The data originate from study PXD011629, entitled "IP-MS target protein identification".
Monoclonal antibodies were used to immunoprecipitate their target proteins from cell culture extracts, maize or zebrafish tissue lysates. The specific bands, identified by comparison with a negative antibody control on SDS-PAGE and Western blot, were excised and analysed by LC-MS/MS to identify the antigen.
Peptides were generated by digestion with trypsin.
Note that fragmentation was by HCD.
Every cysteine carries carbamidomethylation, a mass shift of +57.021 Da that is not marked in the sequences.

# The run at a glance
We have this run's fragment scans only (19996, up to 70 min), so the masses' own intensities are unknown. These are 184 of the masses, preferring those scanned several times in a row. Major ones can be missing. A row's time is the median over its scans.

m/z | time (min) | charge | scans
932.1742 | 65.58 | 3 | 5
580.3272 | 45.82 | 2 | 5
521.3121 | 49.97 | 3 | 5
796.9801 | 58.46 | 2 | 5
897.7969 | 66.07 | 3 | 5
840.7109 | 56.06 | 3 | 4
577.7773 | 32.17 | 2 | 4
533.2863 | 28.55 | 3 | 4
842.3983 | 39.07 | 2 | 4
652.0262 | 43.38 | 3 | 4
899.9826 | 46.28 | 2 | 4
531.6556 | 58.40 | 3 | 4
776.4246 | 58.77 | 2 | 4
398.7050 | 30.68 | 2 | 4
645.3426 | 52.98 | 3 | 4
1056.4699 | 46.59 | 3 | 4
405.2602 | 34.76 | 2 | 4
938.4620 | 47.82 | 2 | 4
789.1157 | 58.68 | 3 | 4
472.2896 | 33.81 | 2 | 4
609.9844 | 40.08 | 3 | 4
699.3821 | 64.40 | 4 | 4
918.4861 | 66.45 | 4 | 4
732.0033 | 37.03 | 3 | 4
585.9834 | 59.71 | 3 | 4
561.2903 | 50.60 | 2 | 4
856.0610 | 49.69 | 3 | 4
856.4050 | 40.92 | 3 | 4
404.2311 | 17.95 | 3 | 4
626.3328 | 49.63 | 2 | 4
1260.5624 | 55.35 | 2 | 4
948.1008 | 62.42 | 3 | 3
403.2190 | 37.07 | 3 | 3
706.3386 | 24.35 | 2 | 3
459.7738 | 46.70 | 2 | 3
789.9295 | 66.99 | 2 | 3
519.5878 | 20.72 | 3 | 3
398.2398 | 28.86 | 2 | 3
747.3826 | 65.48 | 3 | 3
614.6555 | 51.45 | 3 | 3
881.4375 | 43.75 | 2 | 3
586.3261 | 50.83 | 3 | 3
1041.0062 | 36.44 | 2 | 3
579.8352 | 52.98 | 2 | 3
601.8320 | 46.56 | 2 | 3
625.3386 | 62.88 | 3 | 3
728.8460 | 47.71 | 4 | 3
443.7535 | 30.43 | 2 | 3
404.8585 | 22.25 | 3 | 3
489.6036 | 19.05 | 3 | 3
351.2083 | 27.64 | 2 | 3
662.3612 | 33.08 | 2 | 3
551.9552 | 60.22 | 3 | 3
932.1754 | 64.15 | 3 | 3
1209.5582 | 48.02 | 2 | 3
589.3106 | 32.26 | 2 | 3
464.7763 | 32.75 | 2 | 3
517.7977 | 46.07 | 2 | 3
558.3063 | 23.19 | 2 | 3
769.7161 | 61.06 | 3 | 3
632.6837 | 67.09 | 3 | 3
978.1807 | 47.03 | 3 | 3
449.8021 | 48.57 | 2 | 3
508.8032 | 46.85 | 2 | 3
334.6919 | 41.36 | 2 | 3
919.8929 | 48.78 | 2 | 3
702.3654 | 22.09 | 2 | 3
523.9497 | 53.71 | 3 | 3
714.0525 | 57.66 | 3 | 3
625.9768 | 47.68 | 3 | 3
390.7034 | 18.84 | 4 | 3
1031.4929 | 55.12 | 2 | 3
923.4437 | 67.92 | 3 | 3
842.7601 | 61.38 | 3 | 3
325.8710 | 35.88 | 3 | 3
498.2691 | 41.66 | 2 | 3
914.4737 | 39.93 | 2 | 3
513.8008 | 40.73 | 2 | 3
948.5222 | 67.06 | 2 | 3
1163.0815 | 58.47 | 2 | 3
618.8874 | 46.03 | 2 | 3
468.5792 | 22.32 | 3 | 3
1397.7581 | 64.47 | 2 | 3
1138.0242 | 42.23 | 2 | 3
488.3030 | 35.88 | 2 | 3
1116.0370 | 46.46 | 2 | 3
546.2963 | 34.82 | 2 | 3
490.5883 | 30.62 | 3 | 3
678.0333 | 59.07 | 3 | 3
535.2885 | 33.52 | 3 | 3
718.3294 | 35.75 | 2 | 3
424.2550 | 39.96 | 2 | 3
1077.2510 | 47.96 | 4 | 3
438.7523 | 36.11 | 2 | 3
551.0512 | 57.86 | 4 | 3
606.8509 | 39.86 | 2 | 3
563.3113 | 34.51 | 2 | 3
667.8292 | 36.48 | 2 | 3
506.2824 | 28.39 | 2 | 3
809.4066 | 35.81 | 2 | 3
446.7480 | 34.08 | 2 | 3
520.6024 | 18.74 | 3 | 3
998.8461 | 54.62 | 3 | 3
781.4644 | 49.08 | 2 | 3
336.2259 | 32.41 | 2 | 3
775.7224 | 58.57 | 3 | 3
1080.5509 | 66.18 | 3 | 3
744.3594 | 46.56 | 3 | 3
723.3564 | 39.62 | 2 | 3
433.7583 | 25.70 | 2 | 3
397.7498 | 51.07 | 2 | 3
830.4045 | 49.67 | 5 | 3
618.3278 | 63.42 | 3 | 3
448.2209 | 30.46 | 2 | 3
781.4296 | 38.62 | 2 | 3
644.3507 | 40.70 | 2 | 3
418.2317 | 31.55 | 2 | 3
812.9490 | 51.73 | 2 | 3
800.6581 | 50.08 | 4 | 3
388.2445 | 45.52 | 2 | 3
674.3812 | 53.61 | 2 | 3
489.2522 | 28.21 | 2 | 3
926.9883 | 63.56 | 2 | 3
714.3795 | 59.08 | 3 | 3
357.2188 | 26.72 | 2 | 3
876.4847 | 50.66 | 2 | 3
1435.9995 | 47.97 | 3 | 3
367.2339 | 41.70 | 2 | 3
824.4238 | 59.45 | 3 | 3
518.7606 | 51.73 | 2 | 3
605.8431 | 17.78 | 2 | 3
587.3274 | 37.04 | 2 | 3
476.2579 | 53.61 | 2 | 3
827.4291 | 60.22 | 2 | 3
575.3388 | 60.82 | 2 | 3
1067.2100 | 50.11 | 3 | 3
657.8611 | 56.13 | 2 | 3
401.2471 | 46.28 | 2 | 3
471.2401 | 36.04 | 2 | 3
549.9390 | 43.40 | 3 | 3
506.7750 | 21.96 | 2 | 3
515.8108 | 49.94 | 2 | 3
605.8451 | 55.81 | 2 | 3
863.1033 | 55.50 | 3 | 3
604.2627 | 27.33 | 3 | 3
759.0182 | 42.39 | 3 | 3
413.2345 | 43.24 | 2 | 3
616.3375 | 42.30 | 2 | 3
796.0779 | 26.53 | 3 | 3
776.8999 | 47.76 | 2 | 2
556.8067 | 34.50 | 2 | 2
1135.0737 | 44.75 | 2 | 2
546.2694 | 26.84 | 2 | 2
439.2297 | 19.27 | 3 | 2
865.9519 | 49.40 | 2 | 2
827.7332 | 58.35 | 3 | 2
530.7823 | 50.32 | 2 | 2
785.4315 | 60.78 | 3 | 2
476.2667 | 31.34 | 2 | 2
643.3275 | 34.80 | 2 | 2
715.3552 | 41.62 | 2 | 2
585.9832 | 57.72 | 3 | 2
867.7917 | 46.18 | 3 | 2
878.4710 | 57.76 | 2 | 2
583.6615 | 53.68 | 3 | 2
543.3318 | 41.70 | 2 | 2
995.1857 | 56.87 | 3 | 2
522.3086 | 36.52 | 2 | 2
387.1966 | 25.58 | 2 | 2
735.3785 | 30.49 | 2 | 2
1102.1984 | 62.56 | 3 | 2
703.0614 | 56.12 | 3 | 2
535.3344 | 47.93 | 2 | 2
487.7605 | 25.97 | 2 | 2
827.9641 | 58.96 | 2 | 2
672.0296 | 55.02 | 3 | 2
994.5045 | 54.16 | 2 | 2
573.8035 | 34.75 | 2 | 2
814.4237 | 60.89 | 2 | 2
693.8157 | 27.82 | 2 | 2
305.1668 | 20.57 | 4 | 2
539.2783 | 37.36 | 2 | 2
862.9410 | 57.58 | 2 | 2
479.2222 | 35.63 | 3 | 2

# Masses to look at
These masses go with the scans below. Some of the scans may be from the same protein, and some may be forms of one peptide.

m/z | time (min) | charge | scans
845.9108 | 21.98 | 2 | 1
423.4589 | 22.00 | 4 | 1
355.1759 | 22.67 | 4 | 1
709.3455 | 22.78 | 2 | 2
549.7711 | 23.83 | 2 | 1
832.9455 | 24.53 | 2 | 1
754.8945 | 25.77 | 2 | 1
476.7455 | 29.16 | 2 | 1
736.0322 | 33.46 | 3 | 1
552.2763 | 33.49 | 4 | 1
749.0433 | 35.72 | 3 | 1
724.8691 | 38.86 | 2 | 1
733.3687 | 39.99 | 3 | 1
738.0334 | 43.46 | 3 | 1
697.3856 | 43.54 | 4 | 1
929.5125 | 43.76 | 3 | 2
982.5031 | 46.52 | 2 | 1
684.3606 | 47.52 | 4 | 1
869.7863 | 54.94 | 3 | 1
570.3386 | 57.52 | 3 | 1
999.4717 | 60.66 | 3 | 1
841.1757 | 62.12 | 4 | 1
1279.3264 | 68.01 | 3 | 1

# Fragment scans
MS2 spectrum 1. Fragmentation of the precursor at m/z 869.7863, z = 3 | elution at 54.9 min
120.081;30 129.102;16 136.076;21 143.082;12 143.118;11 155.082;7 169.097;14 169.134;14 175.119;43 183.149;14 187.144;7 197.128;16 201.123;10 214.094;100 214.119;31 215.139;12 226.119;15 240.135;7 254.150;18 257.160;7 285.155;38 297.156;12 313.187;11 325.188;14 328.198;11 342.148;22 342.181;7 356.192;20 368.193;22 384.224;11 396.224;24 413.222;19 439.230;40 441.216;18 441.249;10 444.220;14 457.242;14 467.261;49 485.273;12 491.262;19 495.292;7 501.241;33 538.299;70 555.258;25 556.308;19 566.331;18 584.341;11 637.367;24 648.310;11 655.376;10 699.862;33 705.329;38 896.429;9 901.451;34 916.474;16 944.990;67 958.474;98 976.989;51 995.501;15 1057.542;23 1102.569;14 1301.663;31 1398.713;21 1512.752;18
Peak assignments: 120.081 -> imm(F); 143.082 -> b2+; 155.082 -> internal GP; 169.134 -> internal VP-CO; 175.119 -> y1+; 197.128 -> internal VP; 201.123 -> internal TV; 214.119 -> b3+; 254.150 -> internal VGP; 257.160 -> a4+; 285.155 -> b4+; 328.198 -> a5+; 342.148 -> internal PPM[Oxidation]; 342.181 -> internal PPF; 356.192 -> b5+; 439.230 -> b6-H2O+; 441.216 -> internal VPPM[Oxidation]; 441.249 -> internal PPFV; 444.220 -> y4+; 457.242 -> b6+; 501.241 -> y5+; 538.299 -> b7-H2O+; 555.258 -> internal PPM[Oxidation]VGG; 556.308 -> b7+; 637.367 -> b8-H2O+; 648.310 -> y6+; 655.376 -> b8+; 699.862 -> y14++; 705.329 -> y7+; 901.451 -> y9+; 944.990 -> y20-CH4SO++; 958.474 -> y10+; 976.989 -> y20++; 1057.542 -> y11+; 1301.663 -> y13+; 1398.713 -> y14+; 1512.752 -> y16+
Best hit: AAAAATVVPPM[Oxidation]VGGPPFVGPVGFGPGDR - 0.99
Protein: RNA-binding protein 42 (RBM42, Q9BTD8, Homo sapiens)

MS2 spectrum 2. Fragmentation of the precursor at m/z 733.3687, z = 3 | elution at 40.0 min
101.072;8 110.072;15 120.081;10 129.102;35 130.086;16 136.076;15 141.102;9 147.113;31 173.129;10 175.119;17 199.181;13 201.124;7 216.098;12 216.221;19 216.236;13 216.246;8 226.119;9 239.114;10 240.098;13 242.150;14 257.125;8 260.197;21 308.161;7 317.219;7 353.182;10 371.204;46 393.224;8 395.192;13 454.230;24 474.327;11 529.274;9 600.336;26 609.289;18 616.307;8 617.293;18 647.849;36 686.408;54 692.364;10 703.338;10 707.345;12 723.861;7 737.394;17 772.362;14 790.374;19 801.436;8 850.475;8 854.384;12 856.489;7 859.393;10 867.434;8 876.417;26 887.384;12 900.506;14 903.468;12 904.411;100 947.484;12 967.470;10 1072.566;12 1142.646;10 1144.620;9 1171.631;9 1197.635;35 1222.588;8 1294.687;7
Peak assignments: 120.081 -> b2-NH3++; 129.102 -> y1-H2O+; 130.086 -> y1-NH3+; 147.113 -> y1+; 260.197 -> y2+; 371.204 -> b3+; 395.192 -> internal PPAE; 474.327 -> y4+; 529.274 -> b5+; 609.289 -> internal PPAEVD; 616.307 -> b6+; 647.849 -> y12++; 686.408 -> y6+; 703.338 -> b7+; 772.362 -> b8-H2O+; 790.374 -> b8+; 801.436 -> y7+; 854.384 -> b17-NH3++; 876.417 -> a9+; 887.384 -> b9-NH3+; 900.506 -> y8+; 904.411 -> b9+; 1197.635 -> y11+; 1294.687 -> y12+
Best hit: RVN[Deamidated]SASSSNPPAEVDPDTILK - 0.98
Protein: Polymerase delta-interacting protein 3 (POLDIP3, Q9BY77, Homo sapiens)

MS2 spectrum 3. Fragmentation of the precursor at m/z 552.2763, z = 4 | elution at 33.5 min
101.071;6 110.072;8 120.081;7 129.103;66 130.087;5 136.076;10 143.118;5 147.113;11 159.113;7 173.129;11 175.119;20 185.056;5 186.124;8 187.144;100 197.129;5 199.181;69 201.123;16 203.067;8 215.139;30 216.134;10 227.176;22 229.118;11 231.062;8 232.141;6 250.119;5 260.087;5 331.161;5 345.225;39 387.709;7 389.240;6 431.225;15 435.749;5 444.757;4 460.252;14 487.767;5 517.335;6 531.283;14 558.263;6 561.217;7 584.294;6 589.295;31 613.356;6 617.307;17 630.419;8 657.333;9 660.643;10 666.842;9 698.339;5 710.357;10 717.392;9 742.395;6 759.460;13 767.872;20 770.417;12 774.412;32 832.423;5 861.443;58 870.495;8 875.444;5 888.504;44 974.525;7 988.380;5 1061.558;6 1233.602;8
Peak assignments: 173.129 -> internal SL-CO; 175.119 -> y1+; 185.056 -> internal DS-H2O; 186.124 -> internal GK; 199.181 -> a2+; 201.123 -> internal SL; 203.067 -> internal DS; 216.134 -> internal SK; 227.176 -> b2+; 229.118 -> internal LD; 231.062 -> internal DD; 232.141 -> y2+; 260.087 -> internal GDS; 331.161 -> internal DSK; 345.225 -> y3+; 387.709 -> y7++; 431.225 -> y8++; 460.252 -> y4+; 487.767 -> y9++; 531.283 -> y10++; 589.295 -> y5+; 617.307 -> y12++; 660.643 -> y19+++; 666.842 -> y13++; 698.339 -> y20+++; 710.357 -> y14++; 717.392 -> y6+; 767.872 -> y15++; 774.412 -> y7+; 861.443 -> y8+; 974.525 -> y9+; 1061.558 -> y10+; 1233.602 -> y12+
Best hit: ILDDSKDSVGDSLSGKEDLGR - 0.99
Protein: MAX gene-associated protein (MGA, Q8IWI9, Homo sapiens)

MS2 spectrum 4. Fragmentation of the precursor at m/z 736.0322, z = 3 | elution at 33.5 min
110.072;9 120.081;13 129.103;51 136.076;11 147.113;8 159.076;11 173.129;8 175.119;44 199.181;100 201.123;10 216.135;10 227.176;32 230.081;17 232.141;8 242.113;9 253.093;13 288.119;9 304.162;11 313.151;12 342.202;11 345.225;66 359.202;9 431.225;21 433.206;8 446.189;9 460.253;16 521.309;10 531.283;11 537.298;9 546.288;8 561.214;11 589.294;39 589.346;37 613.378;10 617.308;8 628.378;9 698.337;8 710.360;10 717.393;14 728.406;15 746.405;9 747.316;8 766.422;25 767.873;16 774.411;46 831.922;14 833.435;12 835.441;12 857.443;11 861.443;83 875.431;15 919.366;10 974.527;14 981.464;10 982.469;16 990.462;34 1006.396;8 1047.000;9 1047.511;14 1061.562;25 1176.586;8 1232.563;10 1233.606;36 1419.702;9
The same neutral mass as scan 3, in a different charge state and at about the same time. The peaks in common include scan 3's y9+, y10+, y10++, y12+, y12++, y14++, y15++ and y20+++.
Peak assignments: 173.129 -> internal SL-CO; 175.119 -> y1+; 199.181 -> a2+; 201.123 -> internal SL; 216.135 -> internal SK; 227.176 -> b2+; 232.141 -> y2+; 342.202 -> b3+; 345.225 -> y3+; 359.202 -> y6++; 431.225 -> y8++; 446.189 -> internal DDSK; 460.253 -> y4+; 531.283 -> y10++; 589.294 -> y5+; 617.308 -> y12++; 698.337 -> y20+++; 710.360 -> y14++; 717.393 -> y6+; 767.873 -> y15++; 774.411 -> y7+; 831.922 -> y16++; 861.443 -> y8+; 875.431 -> y17++; 974.527 -> y9+; 981.464 -> y19-H2O++; 990.462 -> y19++; 1047.000 -> y20++; 1047.511 -> y20++ isotope; 1061.562 -> y10+; 1176.586 -> y11+; 1232.563 -> b12+; 1233.606 -> y12+; 1419.702 -> y14+
Best hit: ILDDSKDSVGDSLSGKEDLGR - 0.99
Protein: MAX gene-associated protein (MGA, Q8IWI9, Homo sapiens)

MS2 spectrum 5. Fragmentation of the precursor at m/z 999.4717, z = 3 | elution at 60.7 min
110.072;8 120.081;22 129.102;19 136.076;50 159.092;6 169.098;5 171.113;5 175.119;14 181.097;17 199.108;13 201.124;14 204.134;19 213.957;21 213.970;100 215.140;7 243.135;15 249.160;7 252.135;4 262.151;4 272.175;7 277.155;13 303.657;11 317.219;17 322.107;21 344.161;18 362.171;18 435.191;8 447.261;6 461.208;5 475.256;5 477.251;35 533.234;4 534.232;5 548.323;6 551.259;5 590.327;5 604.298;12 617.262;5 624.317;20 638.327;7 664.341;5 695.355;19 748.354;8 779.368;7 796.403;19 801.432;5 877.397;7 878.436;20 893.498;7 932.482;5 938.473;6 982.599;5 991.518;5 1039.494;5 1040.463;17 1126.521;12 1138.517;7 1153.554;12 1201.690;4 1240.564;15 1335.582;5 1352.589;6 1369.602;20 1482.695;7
Peak assignments: 120.081 -> imm(F); 129.102 -> y1-H2O+; 136.076 -> imm(Y); 171.113 -> internal LG; 181.097 -> internal PT-H2O; 199.108 -> internal PT; 204.134 -> y2+; 215.140 -> internal EL-CO; 243.135 -> internal EL; 249.160 -> internal YL-CO; 277.155 -> internal YL; 317.219 -> y3+; 322.107 -> b3+; 344.161 -> internal PTY-H2O; 362.171 -> internal PTY; 435.191 -> b4+; 461.208 -> internal M[Oxidation]LAE; 475.256 -> internal YLPT; 477.251 -> y4+; 604.298 -> internal PTYIE; 617.262 -> b6-H2O+; 624.317 -> y5+; 695.355 -> y6+; 748.354 -> b7+; 779.368 -> y7-NH3+; 796.403 -> y7+; 877.397 -> b8+; 1039.494 -> y9+; 1040.463 -> b9+; 1126.521 -> y10+; 1153.554 -> b10+; 1240.564 -> y11+; 1352.589 -> y12-NH3+; 1369.602 -> y12+; 1482.695 -> y13+
Best hit: SSM[Oxidation]LAELEYLPTYIENSNETAFCLGK - 0.99
Protein: MAX gene-associated protein (MGA, Q8IWI9, Homo sapiens)

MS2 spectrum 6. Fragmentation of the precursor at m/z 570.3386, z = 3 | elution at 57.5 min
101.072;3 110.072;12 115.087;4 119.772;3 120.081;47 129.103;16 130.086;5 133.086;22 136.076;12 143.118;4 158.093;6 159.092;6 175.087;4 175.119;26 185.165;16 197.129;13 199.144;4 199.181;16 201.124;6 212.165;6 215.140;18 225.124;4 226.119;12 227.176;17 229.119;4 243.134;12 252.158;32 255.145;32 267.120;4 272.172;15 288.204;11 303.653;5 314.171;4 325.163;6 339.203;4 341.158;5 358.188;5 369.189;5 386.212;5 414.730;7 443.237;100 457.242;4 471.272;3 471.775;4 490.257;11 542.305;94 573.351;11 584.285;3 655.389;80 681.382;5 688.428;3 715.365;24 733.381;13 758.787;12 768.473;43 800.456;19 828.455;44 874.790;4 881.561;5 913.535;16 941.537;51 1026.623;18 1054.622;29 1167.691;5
Peak assignments: 101.072 -> imm(Q); 120.081 -> imm(F); 158.093 -> y1-NH3+; 159.092 -> imm(W); 175.119 -> y1+; 199.181 -> internal LL-CO; 226.119 -> internal PQ; 227.176 -> internal LL; 255.145 -> y2-NH3+; 272.172 -> y2+; 339.203 -> internal PQL; 358.188 -> b5++; 369.189 -> y3-NH3+; 386.212 -> y3+; 414.730 -> b6++; 443.237 -> y4+; 471.272 -> b7++; 490.257 -> b3+; 542.305 -> y5+; 655.389 -> y6+; 688.428 -> y12++; 715.365 -> b5+; 768.473 -> y7+; 800.456 -> a6+; 828.455 -> b6+; 881.561 -> y8+; 913.535 -> a7+; 941.537 -> b7+; 1026.623 -> a8+; 1054.622 -> b8+
Best hit: FWRPQLLLLVGNPR - 0.99
Protein: Solute carrier family 12 member 9 (SLC12A9, Q9BXP2, Homo sapiens)

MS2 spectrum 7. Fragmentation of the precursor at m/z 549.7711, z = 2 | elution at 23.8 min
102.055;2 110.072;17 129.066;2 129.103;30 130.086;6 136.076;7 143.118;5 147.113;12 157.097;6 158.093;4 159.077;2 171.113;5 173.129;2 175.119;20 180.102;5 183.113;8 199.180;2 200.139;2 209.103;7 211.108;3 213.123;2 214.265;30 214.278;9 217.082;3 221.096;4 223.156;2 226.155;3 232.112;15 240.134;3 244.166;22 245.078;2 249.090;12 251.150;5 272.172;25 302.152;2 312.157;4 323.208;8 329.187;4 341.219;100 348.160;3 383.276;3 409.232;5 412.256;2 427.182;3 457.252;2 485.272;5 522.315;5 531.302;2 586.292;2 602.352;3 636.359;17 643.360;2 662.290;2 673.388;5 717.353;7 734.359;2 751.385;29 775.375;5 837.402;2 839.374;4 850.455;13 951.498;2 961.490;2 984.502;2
Peak assignments: 110.072 -> imm(H); 158.093 -> y1-NH3+; 175.119 -> y1+; 221.096 -> a2+; 249.090 -> b2+; 272.172 -> y2+; 348.160 -> b3+; 409.232 -> y3+; 522.315 -> y4+; 636.359 -> y5+; 734.359 -> y6-NH3+; 751.385 -> y6+; 850.455 -> y7+; 951.498 -> y8+
Best hit: M[Oxidation]TVN[Deamidated]NLHPR - 0.98
Protein: Polymerase delta-interacting protein 3 (POLDIP3, Q9BY77, Homo sapiens)

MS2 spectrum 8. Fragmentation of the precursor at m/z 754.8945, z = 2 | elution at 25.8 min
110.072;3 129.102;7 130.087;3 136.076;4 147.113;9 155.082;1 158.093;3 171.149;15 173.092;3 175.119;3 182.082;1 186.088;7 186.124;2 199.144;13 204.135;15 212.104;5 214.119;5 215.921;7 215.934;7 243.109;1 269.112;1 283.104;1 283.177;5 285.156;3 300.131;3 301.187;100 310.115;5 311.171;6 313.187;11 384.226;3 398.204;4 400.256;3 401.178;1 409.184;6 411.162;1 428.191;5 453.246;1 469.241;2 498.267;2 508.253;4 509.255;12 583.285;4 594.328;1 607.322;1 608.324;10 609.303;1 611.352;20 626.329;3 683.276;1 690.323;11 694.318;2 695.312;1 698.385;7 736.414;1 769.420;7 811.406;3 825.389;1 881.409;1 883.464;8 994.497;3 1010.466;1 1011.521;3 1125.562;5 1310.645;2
Peak assignments: 129.102 -> y1-H2O+; 130.087 -> y1-NH3+; 147.113 -> y1+; 155.082 -> internal PG; 158.093 -> internal NA-CO; 171.149 -> a2+; 186.088 -> internal NA; 186.124 -> y2-H2O+; 199.144 -> b2+; 204.135 -> y2+; 212.104 -> internal PN; 214.119 -> internal VN; 243.109 -> internal NQ; 283.177 -> y3-H2O+; 285.156 -> internal VNA; 300.131 -> internal NAN; 301.187 -> y3+; 311.171 -> internal PNV; 313.187 -> b3+; 384.226 -> b4+; 398.204 -> internal SPNV; 400.256 -> y4+; 401.178 -> internal QNAS; 428.191 -> internal NANQ; 498.267 -> b5+; 594.328 -> y6-NH3+; 609.303 -> b6-NH3+; 611.352 -> y6+; 626.329 -> b6+; 698.385 -> y7+; 769.420 -> y8+; 811.406 -> b8+; 881.409 -> b9-NH3+; 883.464 -> y9+; 994.497 -> y10-NH3+; 1011.521 -> y10+; 1125.562 -> y11+; 1310.645 -> y13+
Best hit: VVNANQNASPNVPGK - 0.99
Protein: MAX gene-associated protein (MGA, Q8IWI9, Homo sapiens)

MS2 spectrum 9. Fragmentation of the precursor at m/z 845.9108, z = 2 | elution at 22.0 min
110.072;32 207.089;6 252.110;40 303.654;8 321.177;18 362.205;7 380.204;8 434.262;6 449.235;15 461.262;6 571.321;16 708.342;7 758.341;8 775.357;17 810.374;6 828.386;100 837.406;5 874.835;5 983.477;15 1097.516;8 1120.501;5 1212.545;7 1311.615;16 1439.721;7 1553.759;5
Peak assignments: 110.072 -> imm(H); 252.110 -> b2+; 321.177 -> y3+; 380.204 -> b3+; 434.262 -> y4+; 461.262 -> b4-H2O+; 571.321 -> y5+; 708.342 -> b6+; 837.406 -> precursor-NH3++; 983.477 -> y9+; 1097.516 -> y10+; 1120.501 -> b10+; 1212.545 -> y11+; 1311.615 -> y12+; 1439.721 -> y13+; 1553.759 -> y14+
Best hit: HNKVDNPEADHLSSK - 0.99
Protein: MAX gene-associated protein (MGA, Q8IWI9, Homo sapiens)

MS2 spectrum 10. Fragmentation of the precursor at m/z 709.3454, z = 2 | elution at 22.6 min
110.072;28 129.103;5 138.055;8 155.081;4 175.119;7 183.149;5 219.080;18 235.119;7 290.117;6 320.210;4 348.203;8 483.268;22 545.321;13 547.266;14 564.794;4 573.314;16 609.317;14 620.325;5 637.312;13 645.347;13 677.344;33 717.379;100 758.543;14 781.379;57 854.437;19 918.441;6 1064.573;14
Peak assignments: 110.072 -> imm(H); 155.081 -> b2-CH4SO+; 175.119 -> y1+; 219.080 -> b2+; 290.117 -> b3+; 348.203 -> internal PLH; 483.268 -> y5-CH4SO+; 547.266 -> y5+; 564.794 -> y10++; 573.314 -> b6-CH4SO+; 609.317 -> a6+; 620.325 -> y6-CH4SO+; 637.312 -> b6+; 677.344 -> precursor-CH4SO++; 717.379 -> y7-CH4SO+; 781.379 -> y7+; 854.437 -> y8-CH4SO+; 918.441 -> y8+; 1064.573 -> y10-CH4SO+
Best hit: AM[Oxidation]APLHPHPAGM[Oxidation]R - 0.99
Protein: Polymerase delta-interacting protein 3 (POLDIP3, Q9BY77, Homo sapiens)

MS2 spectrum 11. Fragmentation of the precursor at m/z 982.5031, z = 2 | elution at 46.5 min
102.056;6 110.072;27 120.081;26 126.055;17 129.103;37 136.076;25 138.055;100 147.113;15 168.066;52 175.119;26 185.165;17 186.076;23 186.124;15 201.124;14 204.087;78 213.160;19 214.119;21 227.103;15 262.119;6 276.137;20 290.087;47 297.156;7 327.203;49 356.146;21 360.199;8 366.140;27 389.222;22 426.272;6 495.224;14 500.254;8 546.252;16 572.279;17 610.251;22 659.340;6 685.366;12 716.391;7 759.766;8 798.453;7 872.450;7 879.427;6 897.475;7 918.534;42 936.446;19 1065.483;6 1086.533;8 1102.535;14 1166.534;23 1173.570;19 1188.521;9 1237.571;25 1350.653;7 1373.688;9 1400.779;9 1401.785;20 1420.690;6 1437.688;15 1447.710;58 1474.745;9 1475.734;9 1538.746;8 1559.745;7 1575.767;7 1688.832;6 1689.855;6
Peak assignments: 102.056 -> imm(E); 129.103 -> y1-H2O+; 147.113 -> y1+; 185.165 -> a2+; 213.160 -> b2+; 327.203 -> b3+; 426.272 -> b4+; 495.224 -> y5+; 546.252 -> y6-CH4SO+; 610.251 -> y6+; 872.450 -> y10-CH4SO+; 879.427 -> y9+; 936.446 -> y10+; 1065.483 -> y11+; 1102.535 -> y12-CH4SO+; 1166.534 -> y12+; 1173.570 -> y13-CH4SO+; 1237.571 -> y13+; 1350.653 -> y14+; 1373.688 -> y15-CH4SO+; 1437.688 -> y15+; 1474.745 -> y16-CH4SO+; 1538.746 -> y16+
Best hit: IVNVTSLATEGGLVDM[Oxidation]GGSK - 0.99
Protein: MAX gene-associated protein (MGA, Q8IWI9, Homo sapiens)

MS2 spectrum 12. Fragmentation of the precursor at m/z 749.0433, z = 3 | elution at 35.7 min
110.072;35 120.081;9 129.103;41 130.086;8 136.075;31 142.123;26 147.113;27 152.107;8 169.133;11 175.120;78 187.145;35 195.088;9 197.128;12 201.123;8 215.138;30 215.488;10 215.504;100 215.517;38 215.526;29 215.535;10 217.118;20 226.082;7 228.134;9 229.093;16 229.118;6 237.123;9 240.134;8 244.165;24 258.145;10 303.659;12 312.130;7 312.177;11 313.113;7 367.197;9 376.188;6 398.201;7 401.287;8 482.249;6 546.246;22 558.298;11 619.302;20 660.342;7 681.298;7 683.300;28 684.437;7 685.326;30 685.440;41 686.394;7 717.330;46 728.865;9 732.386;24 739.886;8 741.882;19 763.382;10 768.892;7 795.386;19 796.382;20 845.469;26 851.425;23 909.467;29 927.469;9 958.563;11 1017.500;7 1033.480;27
Peak assignments: 110.072 -> imm(H); 175.120 -> y1+; 187.145 -> a2+; 197.128 -> b2-H2O+; 215.138 -> b2+; 312.177 -> y2+; 482.249 -> y4-CH4SO+; 546.246 -> y4+; 619.302 -> y5-CH4SO+; 683.300 -> y5+; 728.865 -> y12-NH3++; 732.386 -> y6-CH4SO+; 796.382 -> y6+; 845.469 -> y7-CH4SO+; 851.425 -> y14++; 909.467 -> y7+
Best hit: LTNNTLDQEGHIILHSM[Oxidation]HR - 0.90
Protein: MAX gene-associated protein (MGA, Q8IWI9, Homo sapiens)

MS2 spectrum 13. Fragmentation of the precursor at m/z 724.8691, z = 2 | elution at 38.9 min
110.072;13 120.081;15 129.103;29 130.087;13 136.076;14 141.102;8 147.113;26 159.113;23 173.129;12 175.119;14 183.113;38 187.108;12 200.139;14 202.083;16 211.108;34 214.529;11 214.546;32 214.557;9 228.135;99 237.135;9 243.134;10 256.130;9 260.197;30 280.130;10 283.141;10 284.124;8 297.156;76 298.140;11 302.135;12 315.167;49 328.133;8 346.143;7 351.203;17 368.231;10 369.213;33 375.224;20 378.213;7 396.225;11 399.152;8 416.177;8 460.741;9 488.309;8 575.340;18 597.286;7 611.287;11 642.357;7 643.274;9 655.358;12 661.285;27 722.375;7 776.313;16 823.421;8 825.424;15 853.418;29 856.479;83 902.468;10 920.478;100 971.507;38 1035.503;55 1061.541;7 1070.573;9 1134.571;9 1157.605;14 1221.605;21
Peak assignments: 129.103 -> y1-H2O+; 130.087 -> y1-NH3+; 147.113 -> y1+; 159.113 -> internal SV-CO; 187.108 -> internal SV; 200.139 -> a2+; 202.083 -> internal NS; 211.108 -> b2-NH3+; 228.135 -> b2+; 260.197 -> y2+; 284.124 -> internal SVD-H2O; 297.156 -> b3-H2O+; 298.140 -> b3-NH3+; 302.135 -> internal SVD; 315.167 -> b3+; 328.133 -> internal PTM[Oxidation]-H2O; 346.143 -> internal PTM[Oxidation]; 375.224 -> y3+; 396.225 -> b4-H2O+; 416.177 -> internal NSVD; 460.741 -> y8++; 488.309 -> y4+; 575.340 -> y5+; 661.285 -> internal PTM[Oxidation]SID; 722.375 -> y6+; 823.421 -> y7+; 856.479 -> y8-CH4SO+; 902.468 -> y8-H2O+; 920.478 -> y8+; 971.507 -> y9-CH4SO+; 1035.503 -> y9+; 1070.573 -> y10-CH4SO+; 1134.571 -> y10+; 1157.605 -> y11-CH4SO+; 1221.605 -> y11+
Best hit: LNSVDPTM[Oxidation]SIDLK - 0.99
Protein: MAX gene-associated protein (MGA, Q8IWI9, Homo sapiens)

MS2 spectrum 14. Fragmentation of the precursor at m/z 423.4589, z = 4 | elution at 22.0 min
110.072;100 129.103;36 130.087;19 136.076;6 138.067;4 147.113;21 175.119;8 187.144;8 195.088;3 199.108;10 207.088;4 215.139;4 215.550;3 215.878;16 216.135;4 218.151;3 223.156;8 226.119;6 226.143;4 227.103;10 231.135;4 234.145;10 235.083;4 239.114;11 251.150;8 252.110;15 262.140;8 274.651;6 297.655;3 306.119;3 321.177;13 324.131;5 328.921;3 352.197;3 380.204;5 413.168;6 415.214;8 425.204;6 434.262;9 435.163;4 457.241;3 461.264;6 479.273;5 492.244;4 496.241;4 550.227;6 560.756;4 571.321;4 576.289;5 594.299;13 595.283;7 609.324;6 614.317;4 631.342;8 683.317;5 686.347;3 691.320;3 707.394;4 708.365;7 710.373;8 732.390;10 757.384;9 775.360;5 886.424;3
Same neutral mass as scan 9, in a different charge state and at about the same time. Shared peaks include that scan's b2+, b3+, y3+, y4+ and y5+.
Peak assignments: 110.072 -> imm(H); 129.103 -> y1-H2O+; 130.087 -> y1-NH3+; 147.113 -> y1+; 199.108 -> internal PE-CO; 216.135 -> y2-H2O+; 223.156 -> internal HL-CO; 227.103 -> internal PE; 231.135 -> b4-H2O++; 234.145 -> y2+; 235.083 -> b2-NH3+; 251.150 -> internal HL; 252.110 -> b2+; 297.655 -> b5++; 321.177 -> y3+; 324.131 -> internal ADH; 380.204 -> b3+; 413.168 -> internal PEAD; 434.262 -> y4+; 457.241 -> internal NKVD; 461.264 -> b4-H2O+; 479.273 -> b4+; 492.244 -> y9++; 550.227 -> internal PEADH; 560.756 -> b10++; 571.321 -> y5+; 576.289 -> b5-H2O+; 594.299 -> b5+; 686.347 -> y6+; 691.320 -> b6-NH3+; 757.384 -> y7+; 886.424 -> y8+
Best hit: HNKVDNPEADHLSSK - 0.99
Protein: MAX gene-associated protein (MGA, Q8IWI9, Homo sapiens)

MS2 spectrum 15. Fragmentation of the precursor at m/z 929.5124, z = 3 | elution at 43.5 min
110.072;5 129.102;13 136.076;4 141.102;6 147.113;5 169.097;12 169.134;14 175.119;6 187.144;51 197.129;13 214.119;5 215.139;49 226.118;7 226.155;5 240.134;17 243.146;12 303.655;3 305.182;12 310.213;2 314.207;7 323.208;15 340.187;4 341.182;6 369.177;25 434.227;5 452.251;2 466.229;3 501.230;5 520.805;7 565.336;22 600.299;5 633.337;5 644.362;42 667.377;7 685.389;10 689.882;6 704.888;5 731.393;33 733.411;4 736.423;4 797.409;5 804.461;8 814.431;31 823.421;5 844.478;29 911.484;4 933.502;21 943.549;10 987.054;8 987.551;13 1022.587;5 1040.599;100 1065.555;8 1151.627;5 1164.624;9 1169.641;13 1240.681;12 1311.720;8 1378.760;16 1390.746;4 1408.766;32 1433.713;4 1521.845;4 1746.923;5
Peak assignments: 129.102 -> y1-H2O+; 141.102 -> internal PA-CO; 147.113 -> y1+; 169.097 -> internal PA; 187.144 -> a2+; 197.129 -> b2-H2O+; 214.119 -> internal VN; 215.139 -> b2+; 226.155 -> internal PK; 240.134 -> internal PAA; 243.146 -> internal NK; 305.182 -> y3+; 310.213 -> internal PVL; 314.207 -> b3+; 323.208 -> internal PPK; 340.187 -> internal ELP; 369.177 -> internal PAAE; 434.227 -> y4+; 452.251 -> internal EPPK; 466.229 -> internal PAAEP; 501.230 -> internal NKEE; 520.805 -> y10++; 565.336 -> internal PPKEL; 633.337 -> b11++; 644.362 -> y6+; 667.377 -> b6-H2O+; 685.389 -> b6+; 689.882 -> b12++; 704.888 -> y14++; 731.393 -> y7+; 797.409 -> b7-NH3+; 814.431 -> b7+; 844.478 -> y8+; 911.484 -> b8+; 943.549 -> y9+; 987.054 -> y19++; 987.551 -> y19++ isotope; 1022.587 -> y10-H2O+; 1040.599 -> y10+; 1151.627 -> y11-H2O+; 1169.641 -> y11+; 1240.681 -> y12+; 1311.720 -> y13+; 1378.760 -> b12+; 1390.746 -> y14-H2O+; 1408.766 -> y14+; 1521.845 -> y15+; 1746.923 -> b16+
Best hit: TLVNKEEPPKELPAAEPVLSPLEGTK - 0.99
Protein: Polymerase delta-interacting protein 3 (POLDIP3, Q9BY77, Homo sapiens)

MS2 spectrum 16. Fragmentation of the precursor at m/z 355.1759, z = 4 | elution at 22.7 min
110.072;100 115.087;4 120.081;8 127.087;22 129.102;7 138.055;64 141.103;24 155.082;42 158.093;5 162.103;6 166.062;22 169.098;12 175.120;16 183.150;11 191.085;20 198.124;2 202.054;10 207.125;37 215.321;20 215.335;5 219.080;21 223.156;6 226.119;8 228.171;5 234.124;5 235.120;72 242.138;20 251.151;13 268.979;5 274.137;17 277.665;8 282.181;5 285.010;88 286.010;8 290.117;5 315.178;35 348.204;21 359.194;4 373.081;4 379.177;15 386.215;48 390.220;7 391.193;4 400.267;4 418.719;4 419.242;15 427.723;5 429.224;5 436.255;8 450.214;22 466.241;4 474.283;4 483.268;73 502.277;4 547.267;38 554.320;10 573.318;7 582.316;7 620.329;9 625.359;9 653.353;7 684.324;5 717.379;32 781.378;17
Same neutral mass as scan 10, at another charge and at about the same time. The peaks in common include scan 10's b2+, b3+, y1+, y5+ and y7+.
Peak assignments: 110.072 -> imm(H); 155.082 -> b2-CH4SO+; 158.093 -> y1-NH3+; 175.120 -> y1+; 191.085 -> a2+; 219.080 -> b2+; 226.119 -> b3-CH4SO+; 242.138 -> y5-CH4SO++; 274.137 -> y5++; 282.181 -> internal APL; 290.117 -> b3+; 315.178 -> y3-CH4SO+; 348.204 -> internal PLH; 359.194 -> y7-CH4SO++; 379.177 -> y3+; 386.215 -> y4-CH4SO+; 391.193 -> y7++; 419.242 -> internal APLH; 436.255 -> b5-CH4SO+; 450.214 -> y4+; 483.268 -> y5-CH4SO+; 547.267 -> y5+; 573.318 -> b6-CH4SO+; 582.316 -> internal PLHPH; 620.329 -> y6-CH4SO+; 684.324 -> y6+; 717.379 -> y7-CH4SO+; 781.378 -> y7+
Best hit: AM[Oxidation]APLHPHPAGM[Oxidation]R - 0.99
Protein: Polymerase delta-interacting protein 3 (POLDIP3, Q9BY77, Homo sapiens)

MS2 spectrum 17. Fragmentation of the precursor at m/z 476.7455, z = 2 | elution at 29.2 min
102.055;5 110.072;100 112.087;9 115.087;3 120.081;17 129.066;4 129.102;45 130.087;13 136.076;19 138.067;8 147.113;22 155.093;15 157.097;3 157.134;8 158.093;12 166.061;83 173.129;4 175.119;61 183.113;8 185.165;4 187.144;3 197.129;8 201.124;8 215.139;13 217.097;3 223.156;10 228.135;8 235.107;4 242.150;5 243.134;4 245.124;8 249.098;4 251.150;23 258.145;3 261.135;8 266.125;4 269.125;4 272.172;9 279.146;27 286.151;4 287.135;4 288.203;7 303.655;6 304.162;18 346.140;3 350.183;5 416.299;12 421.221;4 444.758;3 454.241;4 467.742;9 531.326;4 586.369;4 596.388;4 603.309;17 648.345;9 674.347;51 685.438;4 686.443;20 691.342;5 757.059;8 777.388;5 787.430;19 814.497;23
Peak assignments: no assignments
Best hit: unknown

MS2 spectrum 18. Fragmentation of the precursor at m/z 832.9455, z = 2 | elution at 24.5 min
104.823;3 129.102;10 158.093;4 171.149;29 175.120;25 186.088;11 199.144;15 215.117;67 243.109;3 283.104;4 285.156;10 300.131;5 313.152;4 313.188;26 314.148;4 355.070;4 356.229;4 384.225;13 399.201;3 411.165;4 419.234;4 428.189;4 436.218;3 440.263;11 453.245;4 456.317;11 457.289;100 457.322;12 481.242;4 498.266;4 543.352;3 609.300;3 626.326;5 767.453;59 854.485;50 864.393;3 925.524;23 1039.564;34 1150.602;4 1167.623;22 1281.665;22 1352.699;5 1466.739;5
Relative to scan 8, this peptide measures about 156.10 Da heavier. The peaks in common include that scan's b2+, b3+, b4+, b5+ and b6+. Moved by the same mass: that scan's y3+ to 457.289 (y4+ here), y6+ to 767.453 (y7+ here), y7+ to 854.485 (y8+ here), y8+ to 925.524 (y9+ here), y9+ to 1039.564 (y10+ here).
Peak assignments: 158.093 -> y1-NH3+; 171.149 -> a2+; 175.120 -> y1+; 186.088 -> internal NA; 199.144 -> b2+; 243.109 -> internal NQ; 285.156 -> internal VNA; 300.131 -> internal NAN; 313.188 -> b3+; 314.148 -> internal ANQ; 356.229 -> a4+; 384.225 -> b4+; 399.201 -> internal VNAN; 419.234 -> y8-NH3++; 428.189 -> internal NANQ; 440.263 -> y4-NH3+; 457.289 -> y4+; 481.242 -> b5-NH3+; 498.266 -> b5+; 609.300 -> b6-NH3+; 626.326 -> b6+; 767.453 -> y7+; 854.485 -> y8+; 925.524 -> y9+; 1039.564 -> y10+; 1150.602 -> y11-NH3+; 1167.623 -> y11+; 1281.665 -> y12+; 1352.699 -> y13+; 1466.739 -> y14+
Best hit: VVNANQNASPNVPGKR - 0.99
Protein: MAX gene-associated protein (MGA, Q8IWI9, Homo sapiens)

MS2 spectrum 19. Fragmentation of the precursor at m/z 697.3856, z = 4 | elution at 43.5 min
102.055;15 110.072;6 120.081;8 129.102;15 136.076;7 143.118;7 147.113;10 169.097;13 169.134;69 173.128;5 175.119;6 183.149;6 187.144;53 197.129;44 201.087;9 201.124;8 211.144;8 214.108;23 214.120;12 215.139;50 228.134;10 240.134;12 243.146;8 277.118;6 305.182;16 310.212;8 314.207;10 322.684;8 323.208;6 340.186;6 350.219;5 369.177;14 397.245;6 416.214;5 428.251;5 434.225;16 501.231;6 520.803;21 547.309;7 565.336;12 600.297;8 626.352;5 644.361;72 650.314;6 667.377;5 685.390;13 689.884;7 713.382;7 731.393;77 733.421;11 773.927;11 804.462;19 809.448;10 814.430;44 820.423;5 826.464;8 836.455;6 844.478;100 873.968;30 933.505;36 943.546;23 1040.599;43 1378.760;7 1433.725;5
Same neutral mass as scan 15, in a different charge state and at about the same time. The peaks in common include scan 15's y3+, y4+, y6+, y7+, y8+, y9+, y10+ and y10++.
Peak assignments: 102.055 -> imm(E); 129.102 -> y1-H2O+; 147.113 -> y1+; 169.097 -> internal PA; 173.128 -> internal LS-CO; 183.149 -> internal LP-CO; 187.144 -> a2+; 197.129 -> b2-H2O+; 201.087 -> internal AE; 201.124 -> internal LS; 211.144 -> internal LP; 214.120 -> internal VN; 215.139 -> b2+; 240.134 -> internal PAA; 243.146 -> internal NK; 305.182 -> y3+; 310.212 -> internal PVL; 314.207 -> b3+; 322.684 -> y6++; 323.208 -> internal PPK; 340.186 -> internal ELP; 369.177 -> internal PAAE; 397.245 -> internal PVLS; 416.214 -> y4-H2O+; 428.251 -> b4+; 434.225 -> y4+; 501.231 -> internal NKEE; 520.803 -> y10++; 547.309 -> y5+; 565.336 -> internal PPKEL; 626.352 -> y6-H2O+; 644.361 -> y6+; 667.377 -> b6-H2O+; 685.390 -> b6+; 689.884 -> b12++; 713.382 -> y7-H2O+; 731.393 -> y7+; 773.927 -> b14++; 809.448 -> b15++; 814.430 -> b7+; 826.464 -> y8-H2O+; 844.478 -> y8+; 873.968 -> b16++; 943.546 -> y9+; 1040.599 -> y10+; 1378.760 -> b12+
Best hit: TLVNKEEPPKELPAAEPVLSPLEGTK - 0.99
Protein: Polymerase delta-interacting protein 3 (POLDIP3, Q9BY77, Homo sapiens)

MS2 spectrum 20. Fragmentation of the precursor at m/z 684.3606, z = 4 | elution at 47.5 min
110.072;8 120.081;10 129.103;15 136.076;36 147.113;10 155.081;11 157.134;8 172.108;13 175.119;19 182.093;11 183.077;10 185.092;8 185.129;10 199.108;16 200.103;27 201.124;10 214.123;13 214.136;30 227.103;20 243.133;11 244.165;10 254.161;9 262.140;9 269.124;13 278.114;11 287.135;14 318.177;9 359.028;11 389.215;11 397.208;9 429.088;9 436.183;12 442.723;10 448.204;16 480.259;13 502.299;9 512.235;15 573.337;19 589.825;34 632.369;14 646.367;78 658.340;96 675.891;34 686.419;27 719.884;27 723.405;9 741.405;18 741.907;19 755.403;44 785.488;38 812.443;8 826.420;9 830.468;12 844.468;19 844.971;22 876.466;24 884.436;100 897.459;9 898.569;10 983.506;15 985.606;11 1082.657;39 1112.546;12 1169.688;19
Peak assignments: 129.103 -> y1-H2O+; 147.113 -> y1+; 155.081 -> internal PG; 157.134 -> internal AL-CO; 185.129 -> internal AL; 199.108 -> internal PE-CO; 227.103 -> internal PE; 243.133 -> internal LE; 254.161 -> b2+; 262.140 -> y2+; 397.208 -> internal EPLG; 442.723 -> y8++; 448.204 -> y4+; 480.259 -> b13+++; 512.235 -> internal PLGED; 589.825 -> b11++; 646.367 -> b12++; 658.340 -> y6+; 719.884 -> b13++; 755.403 -> b14++; 830.468 -> b7+; 876.466 -> b16++; 884.436 -> y8+; 983.506 -> y9+; 1112.546 -> y10+
Best hit: PRPPRPEPPPGLM[Oxidation]ALEVPEPLGEDK - 0.99
Protein: RNA-binding protein 42 (RBM42, Q9BTD8, Homo sapiens)

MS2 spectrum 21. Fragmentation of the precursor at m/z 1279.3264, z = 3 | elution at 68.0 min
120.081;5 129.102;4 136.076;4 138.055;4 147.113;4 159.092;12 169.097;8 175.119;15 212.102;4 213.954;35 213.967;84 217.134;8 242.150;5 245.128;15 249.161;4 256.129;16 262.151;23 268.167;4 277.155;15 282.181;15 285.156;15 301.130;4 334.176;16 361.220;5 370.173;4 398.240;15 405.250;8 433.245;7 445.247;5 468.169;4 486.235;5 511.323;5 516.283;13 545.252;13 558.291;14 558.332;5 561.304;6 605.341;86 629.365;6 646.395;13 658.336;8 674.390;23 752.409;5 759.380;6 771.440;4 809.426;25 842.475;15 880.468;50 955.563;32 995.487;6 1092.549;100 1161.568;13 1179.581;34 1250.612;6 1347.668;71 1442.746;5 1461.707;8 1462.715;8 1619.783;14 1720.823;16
Peak assignments: 120.081 -> imm(F); 136.076 -> imm(Y); 159.092 -> imm(W); 169.097 -> internal AP; 175.119 -> y1+; 212.102 -> internal NP; 217.134 -> internal FP-CO; 242.150 -> internal QL; 245.128 -> internal FP; 249.161 -> a2+; 256.129 -> internal PAS; 262.151 -> y2+; 277.155 -> b2+; 282.181 -> internal PLA; 285.156 -> internal GVQ; 301.130 -> internal WN; 334.176 -> b3+; 361.220 -> y3+; 370.173 -> internal GTNP; 398.240 -> internal LGVQ; 405.250 -> a4+; 433.245 -> b4+; 545.252 -> internal PFWN; 561.304 -> b5+; 605.341 -> y5+; 646.395 -> a6+; 658.336 -> internal PFWNL; 674.390 -> b6+; 752.409 -> y6+; 759.380 -> internal PFWNLT; 771.440 -> b7+; 809.426 -> y7+; 880.468 -> y8+; 955.563 -> b9+; 995.487 -> y9+; 1092.549 -> y10+; 1161.568 -> y11-H2O+; 1179.581 -> y11+; 1250.612 -> y12+; 1347.668 -> y13+; 1461.707 -> y14+; 1462.715 -> y14+ isotope; 1619.783 -> y16+; 1720.823 -> y17+
Best hit: YLGVQLPLAPATSFPFWNLTGTNPASPDAGFPFVSR - 0.98
Protein: MAX gene-associated protein (MGA, Q8IWI9, Homo sapiens)

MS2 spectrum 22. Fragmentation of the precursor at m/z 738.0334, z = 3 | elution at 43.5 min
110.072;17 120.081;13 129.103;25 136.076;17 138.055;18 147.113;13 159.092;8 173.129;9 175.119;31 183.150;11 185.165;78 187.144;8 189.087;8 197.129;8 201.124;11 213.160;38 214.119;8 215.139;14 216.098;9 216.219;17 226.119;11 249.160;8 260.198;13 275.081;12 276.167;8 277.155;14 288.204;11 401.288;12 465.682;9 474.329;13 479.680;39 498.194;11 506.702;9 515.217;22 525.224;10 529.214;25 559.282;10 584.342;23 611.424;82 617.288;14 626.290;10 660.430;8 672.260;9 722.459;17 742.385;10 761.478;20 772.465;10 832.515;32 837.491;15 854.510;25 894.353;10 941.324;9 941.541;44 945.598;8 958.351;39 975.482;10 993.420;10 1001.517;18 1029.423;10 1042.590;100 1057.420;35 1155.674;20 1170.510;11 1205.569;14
Peak assignments: 110.072 -> imm(H); 175.119 -> y1+; 185.165 -> internal VI-CO; 187.144 -> internal IT-CO; 189.087 -> internal TS; 197.129 -> internal IT-H2O; 213.160 -> internal VI; 214.119 -> internal NV; 215.139 -> internal IT; 226.119 -> internal QP; 275.081 -> b2+; 288.204 -> y2+; 401.288 -> y3+; 479.680 -> b8++; 525.224 -> b4+; 529.214 -> b9++; 611.424 -> y5+; 672.260 -> b5+; 722.459 -> y6-NH3+; 837.491 -> y7-NH3+; 854.510 -> y7+; 894.353 -> b8-CH4SO+; 941.324 -> b8-NH3+; 941.541 -> y8+; 958.351 -> b8+; 993.420 -> b9-CH4SO+; 1029.423 -> a9+; 1042.590 -> y9+; 1057.420 -> b9+; 1155.674 -> y10+; 1170.510 -> b10+
Best hit: CNLHM[Oxidation]N[Deamidated]GNVITSDQPILLR - 0.80; else CNLHM[Oxidation]NGN[Deamidated]VITSDQPILLR - 0.15
Same sequence; the site is what is uncertain.
Protein: Polymerase delta-interacting protein 3 (POLDIP3, Q9BY77, Homo sapiens)

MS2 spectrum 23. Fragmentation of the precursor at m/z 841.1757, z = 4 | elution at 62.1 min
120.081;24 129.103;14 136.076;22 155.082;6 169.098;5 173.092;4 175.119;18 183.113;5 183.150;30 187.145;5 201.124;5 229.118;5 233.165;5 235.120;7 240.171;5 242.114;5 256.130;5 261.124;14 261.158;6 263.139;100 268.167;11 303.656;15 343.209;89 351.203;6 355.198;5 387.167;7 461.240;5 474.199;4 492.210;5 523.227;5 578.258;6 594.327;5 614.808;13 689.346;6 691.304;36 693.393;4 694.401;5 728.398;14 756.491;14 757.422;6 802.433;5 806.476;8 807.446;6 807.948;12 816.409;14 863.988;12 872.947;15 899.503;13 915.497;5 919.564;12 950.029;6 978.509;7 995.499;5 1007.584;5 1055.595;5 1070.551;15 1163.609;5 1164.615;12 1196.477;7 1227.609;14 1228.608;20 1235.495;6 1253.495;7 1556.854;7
Peak assignments: 120.081 -> imm(F); 136.076 -> imm(Y); 175.119 -> y1+; 268.167 -> internal GPI; 343.209 -> y3+; 523.227 -> b8-H2O+; 807.446 -> y14++; 863.988 -> y15++; 899.503 -> y16++; 950.029 -> y17++; 1196.477 -> b15+; 1235.495 -> b16-H2O+; 1253.495 -> b16+
Best hit: GTGGGPGGPEGGDAEGPITALTFLYLPRPPADPAR - 0.60
Protein: Solute carrier family 12 member 9 (SLC12A9, Q9BXP2, Homo sapiens), if the peptide is right

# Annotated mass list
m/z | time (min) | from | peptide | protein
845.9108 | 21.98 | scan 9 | HNKVDNPEADHLSSK | MGA
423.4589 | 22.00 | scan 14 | HNKVDNPEADHLSSK | MGA
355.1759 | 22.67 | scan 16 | AM[Oxidation]APLHPHPAGM[Oxidation]R | POLDIP3
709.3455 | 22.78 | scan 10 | AM[Oxidation]APLHPHPAGM[Oxidation]R | POLDIP3
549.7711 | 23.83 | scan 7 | M[Oxidation]TVN[Deamidated]NLHPR | POLDIP3
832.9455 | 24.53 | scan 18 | VVNANQNASPNVPGKR | MGA
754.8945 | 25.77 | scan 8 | VVNANQNASPNVPGK | MGA
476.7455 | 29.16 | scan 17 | not assigned | -
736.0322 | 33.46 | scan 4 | ILDDSKDSVGDSLSGKEDLGR | MGA
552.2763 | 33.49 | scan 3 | ILDDSKDSVGDSLSGKEDLGR | MGA
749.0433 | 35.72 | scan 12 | LTNNTLDQEGHIILHSM[Oxidation]HR | MGA
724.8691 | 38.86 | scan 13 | LNSVDPTM[Oxidation]SIDLK | MGA
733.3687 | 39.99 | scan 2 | RVN[Deamidated]SASSSNPPAEVDPDTILK | POLDIP3
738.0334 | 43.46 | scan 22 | CNLHM[Oxidation]N[Deamidated]GNVITSDQPILLR (site uncertain) | POLDIP3
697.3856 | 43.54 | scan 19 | TLVNKEEPPKELPAAEPVLSPLEGTK | POLDIP3
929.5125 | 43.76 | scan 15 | TLVNKEEPPKELPAAEPVLSPLEGTK | POLDIP3
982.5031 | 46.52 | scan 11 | IVNVTSLATEGGLVDM[Oxidation]GGSK | MGA
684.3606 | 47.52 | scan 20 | PRPPRPEPPPGLM[Oxidation]ALEVPEPLGEDK | RBM42
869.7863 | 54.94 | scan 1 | AAAAATVVPPM[Oxidation]VGGPPFVGPVGFGPGDR | RBM42
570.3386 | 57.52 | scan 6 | FWRPQLLLLVGNPR | SLC12A9
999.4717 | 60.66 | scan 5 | SSM[Oxidation]LAELEYLPTYIENSNETAFCLGK | MGA
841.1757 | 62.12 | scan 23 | GTGGGPGGPEGGDAEGPITALTFLYLPRPPADPAR (uncertain) | SLC12A9, if the peptide is right
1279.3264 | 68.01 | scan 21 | YLGVQLPLAPATSFPFWNLTGTNPASPDAGFPFVSR | MGA

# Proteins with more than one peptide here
- Scans 1 and 20: 2 peptides of RNA-binding protein 42 (RBM42, Q9BTD8, Homo sapiens). These scans cover residues 103-130 and 324-348 of its 480 residues.
- Scans 2, 7, 10, 15, 16, 19 and 22: 5 peptides of Polymerase delta-interacting protein 3 (POLDIP3, Q9BY77, Homo sapiens). These scans cover residues 156-168, 256-290, 346-364 and 380-400 of its 421 residues.
- Scans 3, 4, 5, 8, 9, 11, 12, 13, 14, 18 and 21: 9 peptides of MAX gene-associated protein (MGA, Q8IWI9, Homo sapiens). These scans cover residues 181-199, 430-444, 499-524, 565-585, 599-614, 734-782 and 2651-2670 of its 3065 residues.